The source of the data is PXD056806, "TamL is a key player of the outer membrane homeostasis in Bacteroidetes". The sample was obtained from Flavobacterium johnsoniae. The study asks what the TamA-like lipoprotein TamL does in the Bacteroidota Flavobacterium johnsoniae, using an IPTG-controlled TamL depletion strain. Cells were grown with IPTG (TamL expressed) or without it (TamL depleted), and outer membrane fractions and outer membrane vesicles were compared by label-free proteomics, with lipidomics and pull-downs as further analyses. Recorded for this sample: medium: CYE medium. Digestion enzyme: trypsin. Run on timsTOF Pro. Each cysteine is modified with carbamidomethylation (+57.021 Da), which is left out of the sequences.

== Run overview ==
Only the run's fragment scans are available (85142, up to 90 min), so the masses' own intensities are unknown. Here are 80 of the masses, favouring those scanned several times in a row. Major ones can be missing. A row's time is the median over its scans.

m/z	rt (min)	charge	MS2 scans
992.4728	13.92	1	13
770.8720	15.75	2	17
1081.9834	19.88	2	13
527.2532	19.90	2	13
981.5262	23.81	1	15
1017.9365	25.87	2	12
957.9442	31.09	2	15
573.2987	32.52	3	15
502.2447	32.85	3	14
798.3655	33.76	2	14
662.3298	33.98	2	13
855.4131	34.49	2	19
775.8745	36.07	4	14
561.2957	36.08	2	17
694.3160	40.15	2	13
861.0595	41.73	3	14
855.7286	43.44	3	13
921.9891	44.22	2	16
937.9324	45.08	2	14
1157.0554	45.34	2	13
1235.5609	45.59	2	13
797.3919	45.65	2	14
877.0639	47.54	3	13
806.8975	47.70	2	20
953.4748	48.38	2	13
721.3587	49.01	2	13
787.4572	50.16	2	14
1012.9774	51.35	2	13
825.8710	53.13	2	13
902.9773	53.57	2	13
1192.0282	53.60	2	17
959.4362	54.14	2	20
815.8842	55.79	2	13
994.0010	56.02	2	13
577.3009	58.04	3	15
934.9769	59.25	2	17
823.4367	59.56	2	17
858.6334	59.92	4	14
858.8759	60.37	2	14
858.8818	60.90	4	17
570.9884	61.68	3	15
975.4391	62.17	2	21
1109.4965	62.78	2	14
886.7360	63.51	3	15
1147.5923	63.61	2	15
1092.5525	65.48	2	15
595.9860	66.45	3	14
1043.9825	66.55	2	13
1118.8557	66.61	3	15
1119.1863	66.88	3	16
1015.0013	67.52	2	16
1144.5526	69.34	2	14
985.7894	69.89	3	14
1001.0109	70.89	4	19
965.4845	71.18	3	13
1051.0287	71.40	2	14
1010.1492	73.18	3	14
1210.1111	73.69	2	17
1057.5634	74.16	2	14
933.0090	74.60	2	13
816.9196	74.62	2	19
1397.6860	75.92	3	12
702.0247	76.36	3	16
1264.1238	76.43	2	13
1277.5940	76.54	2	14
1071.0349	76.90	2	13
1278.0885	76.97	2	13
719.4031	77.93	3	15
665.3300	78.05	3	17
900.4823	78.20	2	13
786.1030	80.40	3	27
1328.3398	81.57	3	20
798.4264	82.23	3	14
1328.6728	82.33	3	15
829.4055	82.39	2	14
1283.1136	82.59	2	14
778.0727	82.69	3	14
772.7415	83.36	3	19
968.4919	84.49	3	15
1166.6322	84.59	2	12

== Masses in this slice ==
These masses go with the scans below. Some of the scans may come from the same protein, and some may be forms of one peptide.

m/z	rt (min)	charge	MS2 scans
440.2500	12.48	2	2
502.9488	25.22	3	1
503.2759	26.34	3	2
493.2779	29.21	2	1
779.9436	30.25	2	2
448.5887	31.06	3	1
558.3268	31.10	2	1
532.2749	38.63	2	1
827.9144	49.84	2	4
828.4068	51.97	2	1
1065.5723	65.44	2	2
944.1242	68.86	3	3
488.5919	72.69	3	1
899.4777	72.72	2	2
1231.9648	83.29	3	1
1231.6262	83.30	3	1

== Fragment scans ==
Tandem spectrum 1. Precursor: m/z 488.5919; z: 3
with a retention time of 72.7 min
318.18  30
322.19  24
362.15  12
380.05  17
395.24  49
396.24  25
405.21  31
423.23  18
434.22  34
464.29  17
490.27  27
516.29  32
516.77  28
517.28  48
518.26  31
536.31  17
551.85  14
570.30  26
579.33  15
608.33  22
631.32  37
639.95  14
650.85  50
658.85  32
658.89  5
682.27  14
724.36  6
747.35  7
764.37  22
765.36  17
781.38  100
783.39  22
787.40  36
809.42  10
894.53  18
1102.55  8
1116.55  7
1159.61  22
Peak identities:
mz,ion
490.27,y4+
724.36,y6+
781.38,y7+
608.33,y11++
658.85,y12++
570.30,b5+
809.42,b8-H2O+
405.21,b8-H2O++
423.23,TLAH internal
Call: FTLAHIGSFLSDR
Reliability: 99%
Lower-ranked matches: none found
Source protein: Glycosyltransferase Family 4 (SAMN05444388_105171, A0A1M5NYJ2)

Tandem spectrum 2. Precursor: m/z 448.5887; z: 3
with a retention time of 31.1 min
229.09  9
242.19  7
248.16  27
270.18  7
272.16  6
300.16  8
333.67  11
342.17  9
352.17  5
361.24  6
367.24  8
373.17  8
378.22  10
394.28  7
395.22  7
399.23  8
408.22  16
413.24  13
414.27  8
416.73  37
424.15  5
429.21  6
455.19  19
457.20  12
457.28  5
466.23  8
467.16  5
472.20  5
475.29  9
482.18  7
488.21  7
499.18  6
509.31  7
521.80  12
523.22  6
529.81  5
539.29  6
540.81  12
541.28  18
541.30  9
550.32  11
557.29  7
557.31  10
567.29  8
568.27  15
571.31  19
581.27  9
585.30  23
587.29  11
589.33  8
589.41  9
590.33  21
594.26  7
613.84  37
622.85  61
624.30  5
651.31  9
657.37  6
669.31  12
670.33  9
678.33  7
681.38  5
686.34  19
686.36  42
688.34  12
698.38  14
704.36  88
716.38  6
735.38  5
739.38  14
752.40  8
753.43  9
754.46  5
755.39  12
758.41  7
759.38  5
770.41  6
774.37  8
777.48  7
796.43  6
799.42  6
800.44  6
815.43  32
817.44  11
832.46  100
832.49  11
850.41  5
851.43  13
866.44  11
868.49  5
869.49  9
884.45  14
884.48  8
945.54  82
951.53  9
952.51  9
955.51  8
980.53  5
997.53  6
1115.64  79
Peak identities:
mz,ion
248.16,y2+
475.29,y4+
589.33,y5+
704.36,y6+
832.46,y7+
416.73,y7++
945.54,y8+
529.81,y9++
1115.64,y10+
622.85,y11++
399.23,b4+
378.22,b7++
869.49,b8+
457.28,y4-H2O+
571.31,y5-H2O+
686.34,y6-H2O+
815.43,y7-NH3+
408.22,y7-NH3++
613.84,y11-H2O++
590.33,b11-H2O++
242.19,IK internal
300.16,EGL internal
457.20,DNNL internal
Call: VEGLIKDNNLTK
Reliability: 99%
Lower-ranked matches: none found
Source protein: Surface antigen (D15) (Fjoh_1690, A5FJ90)

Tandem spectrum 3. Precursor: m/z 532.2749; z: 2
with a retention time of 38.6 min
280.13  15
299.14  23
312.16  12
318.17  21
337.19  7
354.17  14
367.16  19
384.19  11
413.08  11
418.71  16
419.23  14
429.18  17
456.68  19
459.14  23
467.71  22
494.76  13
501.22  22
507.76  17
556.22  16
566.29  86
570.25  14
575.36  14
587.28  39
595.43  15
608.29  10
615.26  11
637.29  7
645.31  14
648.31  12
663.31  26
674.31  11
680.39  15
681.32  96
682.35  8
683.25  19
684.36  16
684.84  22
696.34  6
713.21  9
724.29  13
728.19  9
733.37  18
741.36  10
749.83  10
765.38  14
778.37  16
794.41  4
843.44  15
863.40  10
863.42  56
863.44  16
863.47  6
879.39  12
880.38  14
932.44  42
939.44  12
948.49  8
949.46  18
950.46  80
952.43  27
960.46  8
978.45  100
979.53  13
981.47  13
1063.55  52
Peak identities:
mz,ion
318.17,y3+
419.23,y4+
566.29,y5+
681.32,y6+
794.41,y7+
863.42,y8+
950.46,y9+
663.31,y6-H2O+
932.44,y9-H2O+
Call: ISS(-h2o)IDFTGNK
Reliability: 85%
Lower-ranked matches: none found
Source protein: Surface antigen (D15) (Fjoh_1690, A5FJ90)

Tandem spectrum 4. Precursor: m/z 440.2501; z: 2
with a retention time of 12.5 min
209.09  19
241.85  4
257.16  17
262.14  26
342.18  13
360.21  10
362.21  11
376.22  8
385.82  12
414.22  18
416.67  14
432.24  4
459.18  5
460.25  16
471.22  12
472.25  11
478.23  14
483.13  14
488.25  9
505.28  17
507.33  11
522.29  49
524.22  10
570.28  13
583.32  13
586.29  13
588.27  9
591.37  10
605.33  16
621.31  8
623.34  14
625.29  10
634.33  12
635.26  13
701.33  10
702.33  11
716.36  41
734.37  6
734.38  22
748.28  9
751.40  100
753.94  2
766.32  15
Peak identities:
mz,ion
522.29,y4+
623.34,y5+
751.40,y6+
257.16,b2+
505.28,b4+
605.33,y5-H2O+
716.36,b6-NH3+
362.21,TFL internal
Call: KQTFLDK
Reliability: 98%
Lower-ranked matches: none found
Source protein: Glycosyltransferase Family 4 (SAMN05444388_105171, A0A1M5NYJ2)

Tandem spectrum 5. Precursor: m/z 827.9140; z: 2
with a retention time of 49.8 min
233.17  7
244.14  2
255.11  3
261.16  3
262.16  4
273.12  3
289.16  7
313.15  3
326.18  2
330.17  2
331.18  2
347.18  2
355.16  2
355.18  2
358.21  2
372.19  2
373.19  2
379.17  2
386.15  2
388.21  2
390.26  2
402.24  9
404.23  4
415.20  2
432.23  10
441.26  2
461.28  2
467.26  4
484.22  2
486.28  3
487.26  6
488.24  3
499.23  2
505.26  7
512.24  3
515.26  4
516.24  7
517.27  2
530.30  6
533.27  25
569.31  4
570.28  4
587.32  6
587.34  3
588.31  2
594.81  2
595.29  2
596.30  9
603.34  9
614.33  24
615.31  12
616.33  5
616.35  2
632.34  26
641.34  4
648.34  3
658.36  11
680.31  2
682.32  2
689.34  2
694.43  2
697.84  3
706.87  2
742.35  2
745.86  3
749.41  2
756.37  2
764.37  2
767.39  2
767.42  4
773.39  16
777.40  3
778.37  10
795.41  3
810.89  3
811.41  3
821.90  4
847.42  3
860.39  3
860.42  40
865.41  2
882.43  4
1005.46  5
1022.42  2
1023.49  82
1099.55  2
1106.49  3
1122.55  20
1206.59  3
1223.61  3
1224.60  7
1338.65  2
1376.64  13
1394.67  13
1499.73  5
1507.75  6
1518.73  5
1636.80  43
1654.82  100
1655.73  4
Peak identities:
mz,ion
289.16,y2+
402.24,y3+
530.30,y4+
658.36,y5+
773.39,y6+
860.42,y7+
1023.49,y8+
512.24,y8++
1122.55,y9+
1223.61,y10+
1394.67,y12+
697.84,y12++
1507.75,y13+
261.16,b2+
432.23,b4+
533.27,b5+
632.34,b6+
795.41,b7+
882.43,b8+
641.34,y5-NH3+
756.37,y6-NH3+
1005.46,y8-H2O+
1206.59,y10-NH3+
1376.64,y12-H2O+
745.86,y13-NH3++
415.20,b4-NH3+
515.26,b5-H2O+
516.24,b5-NH3+
614.33,b6-H2O+
615.31,b6-NH3+
777.40,b7-H2O+
778.37,b7-NH3+
865.41,b8-NH3+
233.17,a2+
404.23,a4+
1654.82,precursor+
255.11,GNT-H2O internal
273.12,GNT internal
Call: FLGNTVYSDQQLNR
Reliability: 99%
Lower-ranked matches: none found
Source protein: Surface antigen (D15) (Fjoh_1690, A5FJ90)

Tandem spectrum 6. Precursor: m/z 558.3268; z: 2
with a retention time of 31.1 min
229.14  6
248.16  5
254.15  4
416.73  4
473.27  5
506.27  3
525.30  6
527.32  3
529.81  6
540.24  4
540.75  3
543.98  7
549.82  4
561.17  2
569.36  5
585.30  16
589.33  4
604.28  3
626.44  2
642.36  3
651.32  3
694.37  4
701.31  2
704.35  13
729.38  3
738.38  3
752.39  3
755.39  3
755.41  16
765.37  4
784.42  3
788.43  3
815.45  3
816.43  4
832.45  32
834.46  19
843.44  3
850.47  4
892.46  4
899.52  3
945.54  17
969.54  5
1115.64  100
Relative to scan 2, the neutral mass is about 228.11 Da lighter. Shared peaks include that scan's y2+, y5+, y6+, y7+, y7++, y8+ and y9++.
Peak identities:
mz,ion
248.16,y2+
589.33,y5+
704.35,y6+
832.45,y7+
416.73,y7++
945.54,y8+
473.27,y8++
529.81,y9++
527.32,b5+
755.41,b7+
969.54,b9+
738.38,b7-NH3+
850.47,b8-H2O+
1115.64,precursor+
Call: GLIKDNNLTK
Reliability: 99%
Lower-ranked matches: none found
Source protein: Surface antigen (D15) (Fjoh_1690, A5FJ90)

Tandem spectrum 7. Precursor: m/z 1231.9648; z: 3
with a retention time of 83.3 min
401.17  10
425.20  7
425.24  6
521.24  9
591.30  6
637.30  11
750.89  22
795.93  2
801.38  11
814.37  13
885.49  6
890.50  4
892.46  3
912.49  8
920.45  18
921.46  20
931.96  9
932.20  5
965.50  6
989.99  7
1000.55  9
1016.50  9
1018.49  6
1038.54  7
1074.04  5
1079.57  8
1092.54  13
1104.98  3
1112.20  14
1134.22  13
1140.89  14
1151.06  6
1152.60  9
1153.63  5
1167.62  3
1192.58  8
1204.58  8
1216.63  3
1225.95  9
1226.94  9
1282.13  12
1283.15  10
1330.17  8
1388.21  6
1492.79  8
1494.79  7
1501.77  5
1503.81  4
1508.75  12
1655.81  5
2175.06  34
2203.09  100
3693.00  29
Peak identities:
mz,ion
591.30,y5+
890.50,y8+
750.89,y14++
1151.06,y21++
1282.13,y23++
920.45,b8+
1092.54,y20-H2O++
1330.17,y24-NH3++
2175.06,b19-H2O+
1225.95,precursor-NH3+++
401.17,VDEG internal
921.46,b8+ 13C
Call: YLPDFGVQPIVYVPENPTYPIVDEGLVSEISDK as its M+1 isotope
Reliability: 40%
Lower-ranked matches: YLPDFGVQPIVYVPEN(deam)PTYPIVDEGLVSEISDK (confidence 15%)
Source protein: Glycosyltransferase Family 4 (SAMN05444388_105171, A0A1M5NYJ2), if the peptide is right

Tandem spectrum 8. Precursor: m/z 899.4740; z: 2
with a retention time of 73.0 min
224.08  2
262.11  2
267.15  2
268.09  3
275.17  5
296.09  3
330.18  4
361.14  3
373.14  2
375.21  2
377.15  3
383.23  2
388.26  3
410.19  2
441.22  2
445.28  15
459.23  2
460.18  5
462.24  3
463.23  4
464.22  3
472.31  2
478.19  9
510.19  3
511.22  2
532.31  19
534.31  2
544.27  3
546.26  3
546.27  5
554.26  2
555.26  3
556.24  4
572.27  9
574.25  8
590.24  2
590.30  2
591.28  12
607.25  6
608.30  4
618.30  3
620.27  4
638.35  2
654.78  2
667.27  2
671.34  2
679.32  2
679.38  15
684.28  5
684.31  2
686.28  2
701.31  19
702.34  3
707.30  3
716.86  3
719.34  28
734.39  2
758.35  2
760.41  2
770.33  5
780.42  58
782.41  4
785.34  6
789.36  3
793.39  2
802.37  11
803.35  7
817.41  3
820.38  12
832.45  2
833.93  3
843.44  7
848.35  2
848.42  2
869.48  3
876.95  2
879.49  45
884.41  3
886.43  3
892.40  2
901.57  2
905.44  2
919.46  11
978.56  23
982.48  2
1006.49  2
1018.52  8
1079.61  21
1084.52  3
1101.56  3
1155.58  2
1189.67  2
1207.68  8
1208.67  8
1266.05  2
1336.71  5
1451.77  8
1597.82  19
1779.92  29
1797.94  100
Peak identities:
mz,ion
275.17,y2+
445.28,y4+
532.31,y5+
679.38,y6+
780.42,y7+
879.49,y8+
978.56,y9+
1079.61,y10+
1207.68,y11+
1336.71,y12+
1597.82,y14+
462.24,b4+
591.28,b5+
719.34,b6+
820.38,b7+
919.46,b8+
1018.52,b9+
1189.67,y11-H2O+
833.93,y15-H2O++
330.18,b3-H2O+
574.25,b5-NH3+
802.37,b7-H2O+
803.35,b7-NH3+
1101.56,b10-H2O+
1797.94,precursor+
478.19,SFNE internal
Call: ISFNEQTVVTFSGLQK
Reliability: 99%
Lower-ranked matches: none found
Source protein: Surface antigen (D15) (Fjoh_1690, A5FJ90)

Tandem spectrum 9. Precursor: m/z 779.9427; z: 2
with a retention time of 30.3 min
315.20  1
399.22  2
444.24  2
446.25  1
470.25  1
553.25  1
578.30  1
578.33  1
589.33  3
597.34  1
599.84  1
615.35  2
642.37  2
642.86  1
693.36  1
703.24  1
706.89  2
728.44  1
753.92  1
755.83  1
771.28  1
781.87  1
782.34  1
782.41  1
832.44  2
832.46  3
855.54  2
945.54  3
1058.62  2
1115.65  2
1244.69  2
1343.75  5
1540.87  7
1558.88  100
Compared with scan 2, the neutral mass is about 215.13 Da heavier. The peaks in common include scan 2's y5+, y7+, y8+ and y10+.
Peak identities:
mz,ion
589.33,y5+
832.46,y7+
945.54,y8+
1058.62,y9+
1115.65,y10+
1244.69,y11+
1343.75,y12+
315.20,b3+
444.24,b4+
855.54,b8+
599.84,b11++
706.89,b13++
1558.88,precursor+
Call: SKVEGLIKDNNLTK
Reliability: 99%
Lower-ranked matches: none found
Source protein: Surface antigen (D15) (Fjoh_1690, A5FJ90)

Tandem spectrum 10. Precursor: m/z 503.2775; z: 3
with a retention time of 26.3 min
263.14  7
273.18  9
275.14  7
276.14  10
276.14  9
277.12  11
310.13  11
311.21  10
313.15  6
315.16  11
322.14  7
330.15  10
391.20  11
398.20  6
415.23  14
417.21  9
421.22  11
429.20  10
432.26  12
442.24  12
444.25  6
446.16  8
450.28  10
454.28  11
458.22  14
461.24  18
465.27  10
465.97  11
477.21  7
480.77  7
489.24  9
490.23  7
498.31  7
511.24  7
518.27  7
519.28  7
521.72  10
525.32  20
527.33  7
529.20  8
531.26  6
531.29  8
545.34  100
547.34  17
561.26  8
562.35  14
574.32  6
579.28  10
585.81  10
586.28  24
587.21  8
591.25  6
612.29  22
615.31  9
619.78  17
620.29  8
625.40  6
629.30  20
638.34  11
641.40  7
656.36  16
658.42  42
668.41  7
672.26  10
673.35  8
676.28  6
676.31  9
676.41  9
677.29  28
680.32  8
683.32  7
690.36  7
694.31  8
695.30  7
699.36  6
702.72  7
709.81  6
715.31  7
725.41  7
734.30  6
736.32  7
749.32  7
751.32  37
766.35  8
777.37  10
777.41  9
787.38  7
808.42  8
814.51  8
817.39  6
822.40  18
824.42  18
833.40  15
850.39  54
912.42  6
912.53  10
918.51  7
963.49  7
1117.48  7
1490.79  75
Peak identities:
mz,ion
432.26,y3+
545.34,y4+
273.18,y4++
658.42,y5+
814.51,y7+
465.27,y8++
690.36,y12++
315.16,b3+
579.28,b5+
694.31,b6+
751.32,b7+
850.39,b8+
963.49,b9+
415.23,y3-NH3+
527.33,y4-H2O+
641.40,y5-NH3+
912.53,y8-NH3+
398.20,b4-H2O+
561.26,b5-H2O+
734.30,b7-NH3+
822.40,a8+
Call: KGETYN(deam)GVLLEKR
Reliability: 99%
Lower-ranked matches: none found
Source protein: Surface antigen (D15) (Fjoh_1690, A5FJ90)

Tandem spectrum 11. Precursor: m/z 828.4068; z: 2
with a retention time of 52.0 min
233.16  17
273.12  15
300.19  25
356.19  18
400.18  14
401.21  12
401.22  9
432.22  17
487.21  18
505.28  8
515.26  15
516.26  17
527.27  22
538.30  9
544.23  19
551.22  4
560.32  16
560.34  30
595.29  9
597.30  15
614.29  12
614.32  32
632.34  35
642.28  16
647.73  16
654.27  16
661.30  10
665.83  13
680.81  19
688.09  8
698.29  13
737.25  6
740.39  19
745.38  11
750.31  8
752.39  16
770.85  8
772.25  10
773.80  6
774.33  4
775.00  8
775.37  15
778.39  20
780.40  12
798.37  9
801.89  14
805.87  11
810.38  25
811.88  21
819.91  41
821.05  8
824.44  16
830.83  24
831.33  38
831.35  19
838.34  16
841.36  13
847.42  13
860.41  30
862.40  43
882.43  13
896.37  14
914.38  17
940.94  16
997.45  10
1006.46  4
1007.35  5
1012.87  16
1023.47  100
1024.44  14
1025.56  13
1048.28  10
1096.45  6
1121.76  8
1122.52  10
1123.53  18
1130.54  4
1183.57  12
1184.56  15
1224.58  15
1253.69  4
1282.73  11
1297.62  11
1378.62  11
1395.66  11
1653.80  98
Peak identities:
mz,ion
1024.44,y8+
1123.53,y9+
1224.58,y10+
1395.66,y12+
432.22,b4+
632.34,b6+
882.43,b8+
997.45,b9+
273.12,y2-NH3+
1006.46,y8-H2O+
661.30,y11-NH3++
1378.62,y12-NH3+
515.26,b5-H2O+
614.32,b6-H2O+
778.39,b7-NH3+
233.16,a2+
Call: FLGNTVYSDQQLN(deam)R
Reliability: 30%
Lower-ranked matches: FLGNTVYSDQ(deam)QLNR (confidence 20%); FLGNTVYSDQQ(deam)LNR (confidence 15%)
Source protein: Surface antigen (D15) (Fjoh_1690, A5FJ90), if the peptide is right

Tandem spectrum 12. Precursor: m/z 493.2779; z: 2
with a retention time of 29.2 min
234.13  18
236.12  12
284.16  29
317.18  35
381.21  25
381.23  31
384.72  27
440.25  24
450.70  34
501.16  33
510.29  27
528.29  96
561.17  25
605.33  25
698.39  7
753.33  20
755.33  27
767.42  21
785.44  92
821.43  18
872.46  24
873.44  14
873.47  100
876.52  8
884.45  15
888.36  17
Peak identities:
mz,ion
381.23,y3+
528.29,y4+
698.39,y6+
785.44,y7+
872.46,y8+
605.33,b6+
767.42,y7-H2O+
440.25,b5-H2O+
821.43,b8-H2O+
Call: ISSGIFPHK
Reliability: 99%
Lower-ranked matches: none found
Source protein: Glycosyltransferase Family 4 (SAMN05444388_105171, A0A1M5NYJ2)

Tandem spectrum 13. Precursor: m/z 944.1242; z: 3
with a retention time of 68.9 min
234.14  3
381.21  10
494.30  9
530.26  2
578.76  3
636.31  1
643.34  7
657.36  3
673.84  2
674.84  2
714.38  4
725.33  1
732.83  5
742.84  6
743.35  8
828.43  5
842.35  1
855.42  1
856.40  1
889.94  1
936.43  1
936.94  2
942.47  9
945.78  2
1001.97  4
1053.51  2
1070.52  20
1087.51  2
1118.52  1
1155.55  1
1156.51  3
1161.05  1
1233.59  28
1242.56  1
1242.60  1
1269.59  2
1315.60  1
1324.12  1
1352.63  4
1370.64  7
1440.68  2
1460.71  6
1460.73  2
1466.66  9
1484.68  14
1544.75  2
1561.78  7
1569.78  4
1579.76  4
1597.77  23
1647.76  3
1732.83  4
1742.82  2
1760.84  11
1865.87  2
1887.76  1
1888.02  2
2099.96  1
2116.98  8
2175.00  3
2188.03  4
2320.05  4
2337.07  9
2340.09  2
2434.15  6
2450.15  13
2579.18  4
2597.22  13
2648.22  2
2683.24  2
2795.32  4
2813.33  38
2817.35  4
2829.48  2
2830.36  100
Peak identities:
mz,ion
234.14,y2+
381.21,y3+
494.30,y4+
657.36,y5+
714.38,y6+
828.43,y7+
942.47,y8+
1070.52,y9+
1233.59,y10+
673.84,y11++
1460.71,y12+
1561.78,y13+
2188.03,y19+
643.34,b6+
855.42,b8+
1156.51,b11+
578.76,b11++
1269.59,b12+
1370.64,b13+
1484.68,b14+
742.84,b14++
1597.77,b15+
1760.84,b16+
1001.97,b18++
2116.98,b19+
1087.51,b20++
2337.07,b21+
2450.15,b22+
2597.22,b23+
1053.51,y9-NH3+
1544.75,y13-NH3+
1352.63,b13-H2O+
1466.66,b14-H2O+
1579.76,b15-H2O+
1742.82,b16-H2O+
936.43,b17-NH3++
2099.96,b19-NH3+
2320.05,b21-NH3+
2579.18,b23-H2O+
1569.78,a15+
1732.83,a16+
2830.36,precursor+
743.35,b14++ 13C
Call: IADNTKPDGEDITNLYQNNGYLFSK
Reliability: 99%
Lower-ranked matches: none found
Source protein: Surface antigen (D15) (Fjoh_1690, A5FJ90)

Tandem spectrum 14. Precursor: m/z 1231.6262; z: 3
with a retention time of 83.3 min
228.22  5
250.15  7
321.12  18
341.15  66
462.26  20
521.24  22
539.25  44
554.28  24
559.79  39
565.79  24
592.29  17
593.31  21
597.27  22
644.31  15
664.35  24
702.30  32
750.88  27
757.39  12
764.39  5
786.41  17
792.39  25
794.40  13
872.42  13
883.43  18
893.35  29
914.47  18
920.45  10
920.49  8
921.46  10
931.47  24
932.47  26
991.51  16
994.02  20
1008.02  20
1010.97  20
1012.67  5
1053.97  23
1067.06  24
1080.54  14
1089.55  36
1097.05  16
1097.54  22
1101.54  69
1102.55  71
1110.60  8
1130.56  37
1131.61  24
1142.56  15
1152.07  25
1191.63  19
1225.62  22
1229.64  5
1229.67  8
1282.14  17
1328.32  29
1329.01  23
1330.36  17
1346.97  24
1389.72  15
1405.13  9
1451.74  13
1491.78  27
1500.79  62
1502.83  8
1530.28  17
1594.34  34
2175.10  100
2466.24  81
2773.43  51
Peak identities:
mz,ion
462.26,y4+
1500.79,y14+
750.88,y14++
931.47,y17++
1101.54,y20++
1282.14,y23++
2773.43,y25+
792.39,b7+
920.45,b8+
1229.67,b11+
1491.78,b13+
1142.56,y21-NH3++
1594.34,y29-NH3++
2175.10,b19-H2O+
764.39,a7+
1225.62,precursor-H2O+++
341.15,PEN internal
539.25,PENPT internal
554.28,PIVDE internal
644.31,PDFGVQ internal
921.46,b8+ 13C
Call: YLPDFGVQPIVYVPENPTYPIVDEGLVSEISDK
Reliability: 90%
Lower-ranked matches: none found
Source protein: Glycosyltransferase Family 4 (SAMN05444388_105171, A0A1M5NYJ2)

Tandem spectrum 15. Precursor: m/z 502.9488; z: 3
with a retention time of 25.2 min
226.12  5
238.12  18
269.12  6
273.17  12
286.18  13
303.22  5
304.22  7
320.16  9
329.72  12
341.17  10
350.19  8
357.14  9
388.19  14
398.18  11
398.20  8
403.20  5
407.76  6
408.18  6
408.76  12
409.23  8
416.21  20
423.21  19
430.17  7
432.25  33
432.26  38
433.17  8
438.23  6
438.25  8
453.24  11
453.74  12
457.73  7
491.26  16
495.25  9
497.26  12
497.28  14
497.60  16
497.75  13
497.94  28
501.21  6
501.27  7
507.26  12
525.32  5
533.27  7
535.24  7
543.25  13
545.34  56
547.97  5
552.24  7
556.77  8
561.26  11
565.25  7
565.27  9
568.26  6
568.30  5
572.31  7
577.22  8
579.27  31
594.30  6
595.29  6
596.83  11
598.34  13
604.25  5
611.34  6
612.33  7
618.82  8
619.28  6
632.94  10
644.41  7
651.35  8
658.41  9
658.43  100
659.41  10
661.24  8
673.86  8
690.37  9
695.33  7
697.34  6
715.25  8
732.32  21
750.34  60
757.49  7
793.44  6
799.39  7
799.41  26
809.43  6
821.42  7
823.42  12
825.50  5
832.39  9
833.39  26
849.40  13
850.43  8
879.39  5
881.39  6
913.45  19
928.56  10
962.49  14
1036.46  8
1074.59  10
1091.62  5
Relative to scan 10, this peptide measures about 0.99 Da lighter. The peaks in common include scan 10's b5+, y3+, y4+, y4++ and y5+. Moved by the same mass: scan 10's b7+ to 750.34, b8+ to 849.40, b9+ to 962.49.
Peak identities:
mz,ion
303.22,y2+
432.25,y3+
545.34,y4+
273.17,y4++
658.43,y5+
329.72,y5++
757.49,y6+
407.76,y7++
928.56,y8+
1091.62,y9+
596.83,y10++
416.21,b4+
579.27,b5+
750.34,b7+
849.40,b8+
962.49,b9+
1074.59,y9-NH3+
398.20,b4-H2O+
561.26,b5-H2O+
732.32,b7-H2O+
832.39,b8-NH3+
594.30,b11-NH3++
497.28,precursor-NH3+++
Call: KGETYNGVLLEKR
Reliability: 99%
Lower-ranked matches: none found
Source protein: Surface antigen (D15) (Fjoh_1690, A5FJ90)

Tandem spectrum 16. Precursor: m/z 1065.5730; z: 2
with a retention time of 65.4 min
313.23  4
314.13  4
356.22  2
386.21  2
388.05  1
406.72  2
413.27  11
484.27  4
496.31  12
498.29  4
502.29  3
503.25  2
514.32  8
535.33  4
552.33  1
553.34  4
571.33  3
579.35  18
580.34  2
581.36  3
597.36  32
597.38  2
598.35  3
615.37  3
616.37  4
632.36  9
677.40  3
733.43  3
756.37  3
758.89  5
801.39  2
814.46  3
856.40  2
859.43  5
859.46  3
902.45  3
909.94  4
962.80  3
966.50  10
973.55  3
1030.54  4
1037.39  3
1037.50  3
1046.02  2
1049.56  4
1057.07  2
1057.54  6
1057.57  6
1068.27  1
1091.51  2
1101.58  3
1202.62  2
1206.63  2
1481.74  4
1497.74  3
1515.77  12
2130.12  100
Peak identities:
mz,ion
632.36,y5+
1030.54,y9+
1101.58,y10+
1202.62,y11+
1515.77,y14+
859.43,y16++
909.94,y17++
966.50,y18++
413.27,b4+
514.32,b5+
615.37,b6+
1497.74,y14-H2O+
496.31,b5-H2O+
597.36,b6-H2O+
1481.74,b15-NH3+
1057.07,precursor-NH3++
2130.12,precursor+
1057.57,precursor-NH3++ 13C
Call: VVITTTPDTTAGNQVNMLVR
Reliability: 90%
Lower-ranked matches: none found
Source protein: Surface antigen (D15) (Fjoh_1690, A5FJ90)

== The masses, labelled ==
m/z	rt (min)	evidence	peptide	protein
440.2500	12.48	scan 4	KQTFLDK	Glycosyltransferase Family 4 (A0A1M5NYJ2)
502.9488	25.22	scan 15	KGETYNGVLLEKR	Surface antigen (D15) (A5FJ90)
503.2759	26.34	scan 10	KGETYN(deam)GVLLEKR	Surface antigen (D15) (A5FJ90)
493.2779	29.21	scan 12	ISSGIFPHK	Glycosyltransferase Family 4 (A0A1M5NYJ2)
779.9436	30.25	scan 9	SKVEGLIKDNNLTK	Surface antigen (D15) (A5FJ90)
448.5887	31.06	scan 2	VEGLIKDNNLTK	Surface antigen (D15) (A5FJ90)
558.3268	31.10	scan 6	GLIKDNNLTK	Surface antigen (D15) (A5FJ90)
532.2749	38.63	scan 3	ISS(-h2o)IDFTGNK	Surface antigen (D15) (A5FJ90)
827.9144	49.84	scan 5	FLGNTVYSDQQLNR	Surface antigen (D15) (A5FJ90)
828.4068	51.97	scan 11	FLGNTVYSDQQLN(deam)R (only a guess)	Surface antigen (D15) (A5FJ90), if the peptide is right
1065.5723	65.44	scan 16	VVITTTPDTTAGNQVNMLVR	Surface antigen (D15) (A5FJ90)
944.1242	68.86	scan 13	IADNTKPDGEDITNLYQNNGYLFSK	Surface antigen (D15) (A5FJ90)
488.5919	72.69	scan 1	FTLAHIGSFLSDR	Glycosyltransferase Family 4 (A0A1M5NYJ2)
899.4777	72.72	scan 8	ISFNEQTVVTFSGLQK	Surface antigen (D15) (A5FJ90)
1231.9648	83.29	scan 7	YLPDFGVQPIVYVPENPTYPIVDEGLVSEISDK as its M+1 isotope (only a guess)	Glycosyltransferase Family 4 (A0A1M5NYJ2), if the peptide is right
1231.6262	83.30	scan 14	YLPDFGVQPIVYVPENPTYPIVDEGLVSEISDK	Glycosyltransferase Family 4 (A0A1M5NYJ2)

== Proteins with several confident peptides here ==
- Scans 1, 4, 12 and 14: 4 peptides of Glycosyltransferase Family 4 (SAMN05444388_105171, A0A1M5NYJ2). These scans cover residues 30-62, 88-96, 98-104 and 247-259 of its 427 residues. Scan 7 may belong here too.
- Scans 2, 3, 5, 6, 8, 9, 10, 13, 15 and 16: 9 peptides of Surface antigen (D15) (Fjoh_1690, A5FJ90). These scans cover residues 47-62, 124-137, 167-186, 195-204, 291-304 and 310-347 of its 900 residues. Scan 11 may belong here too.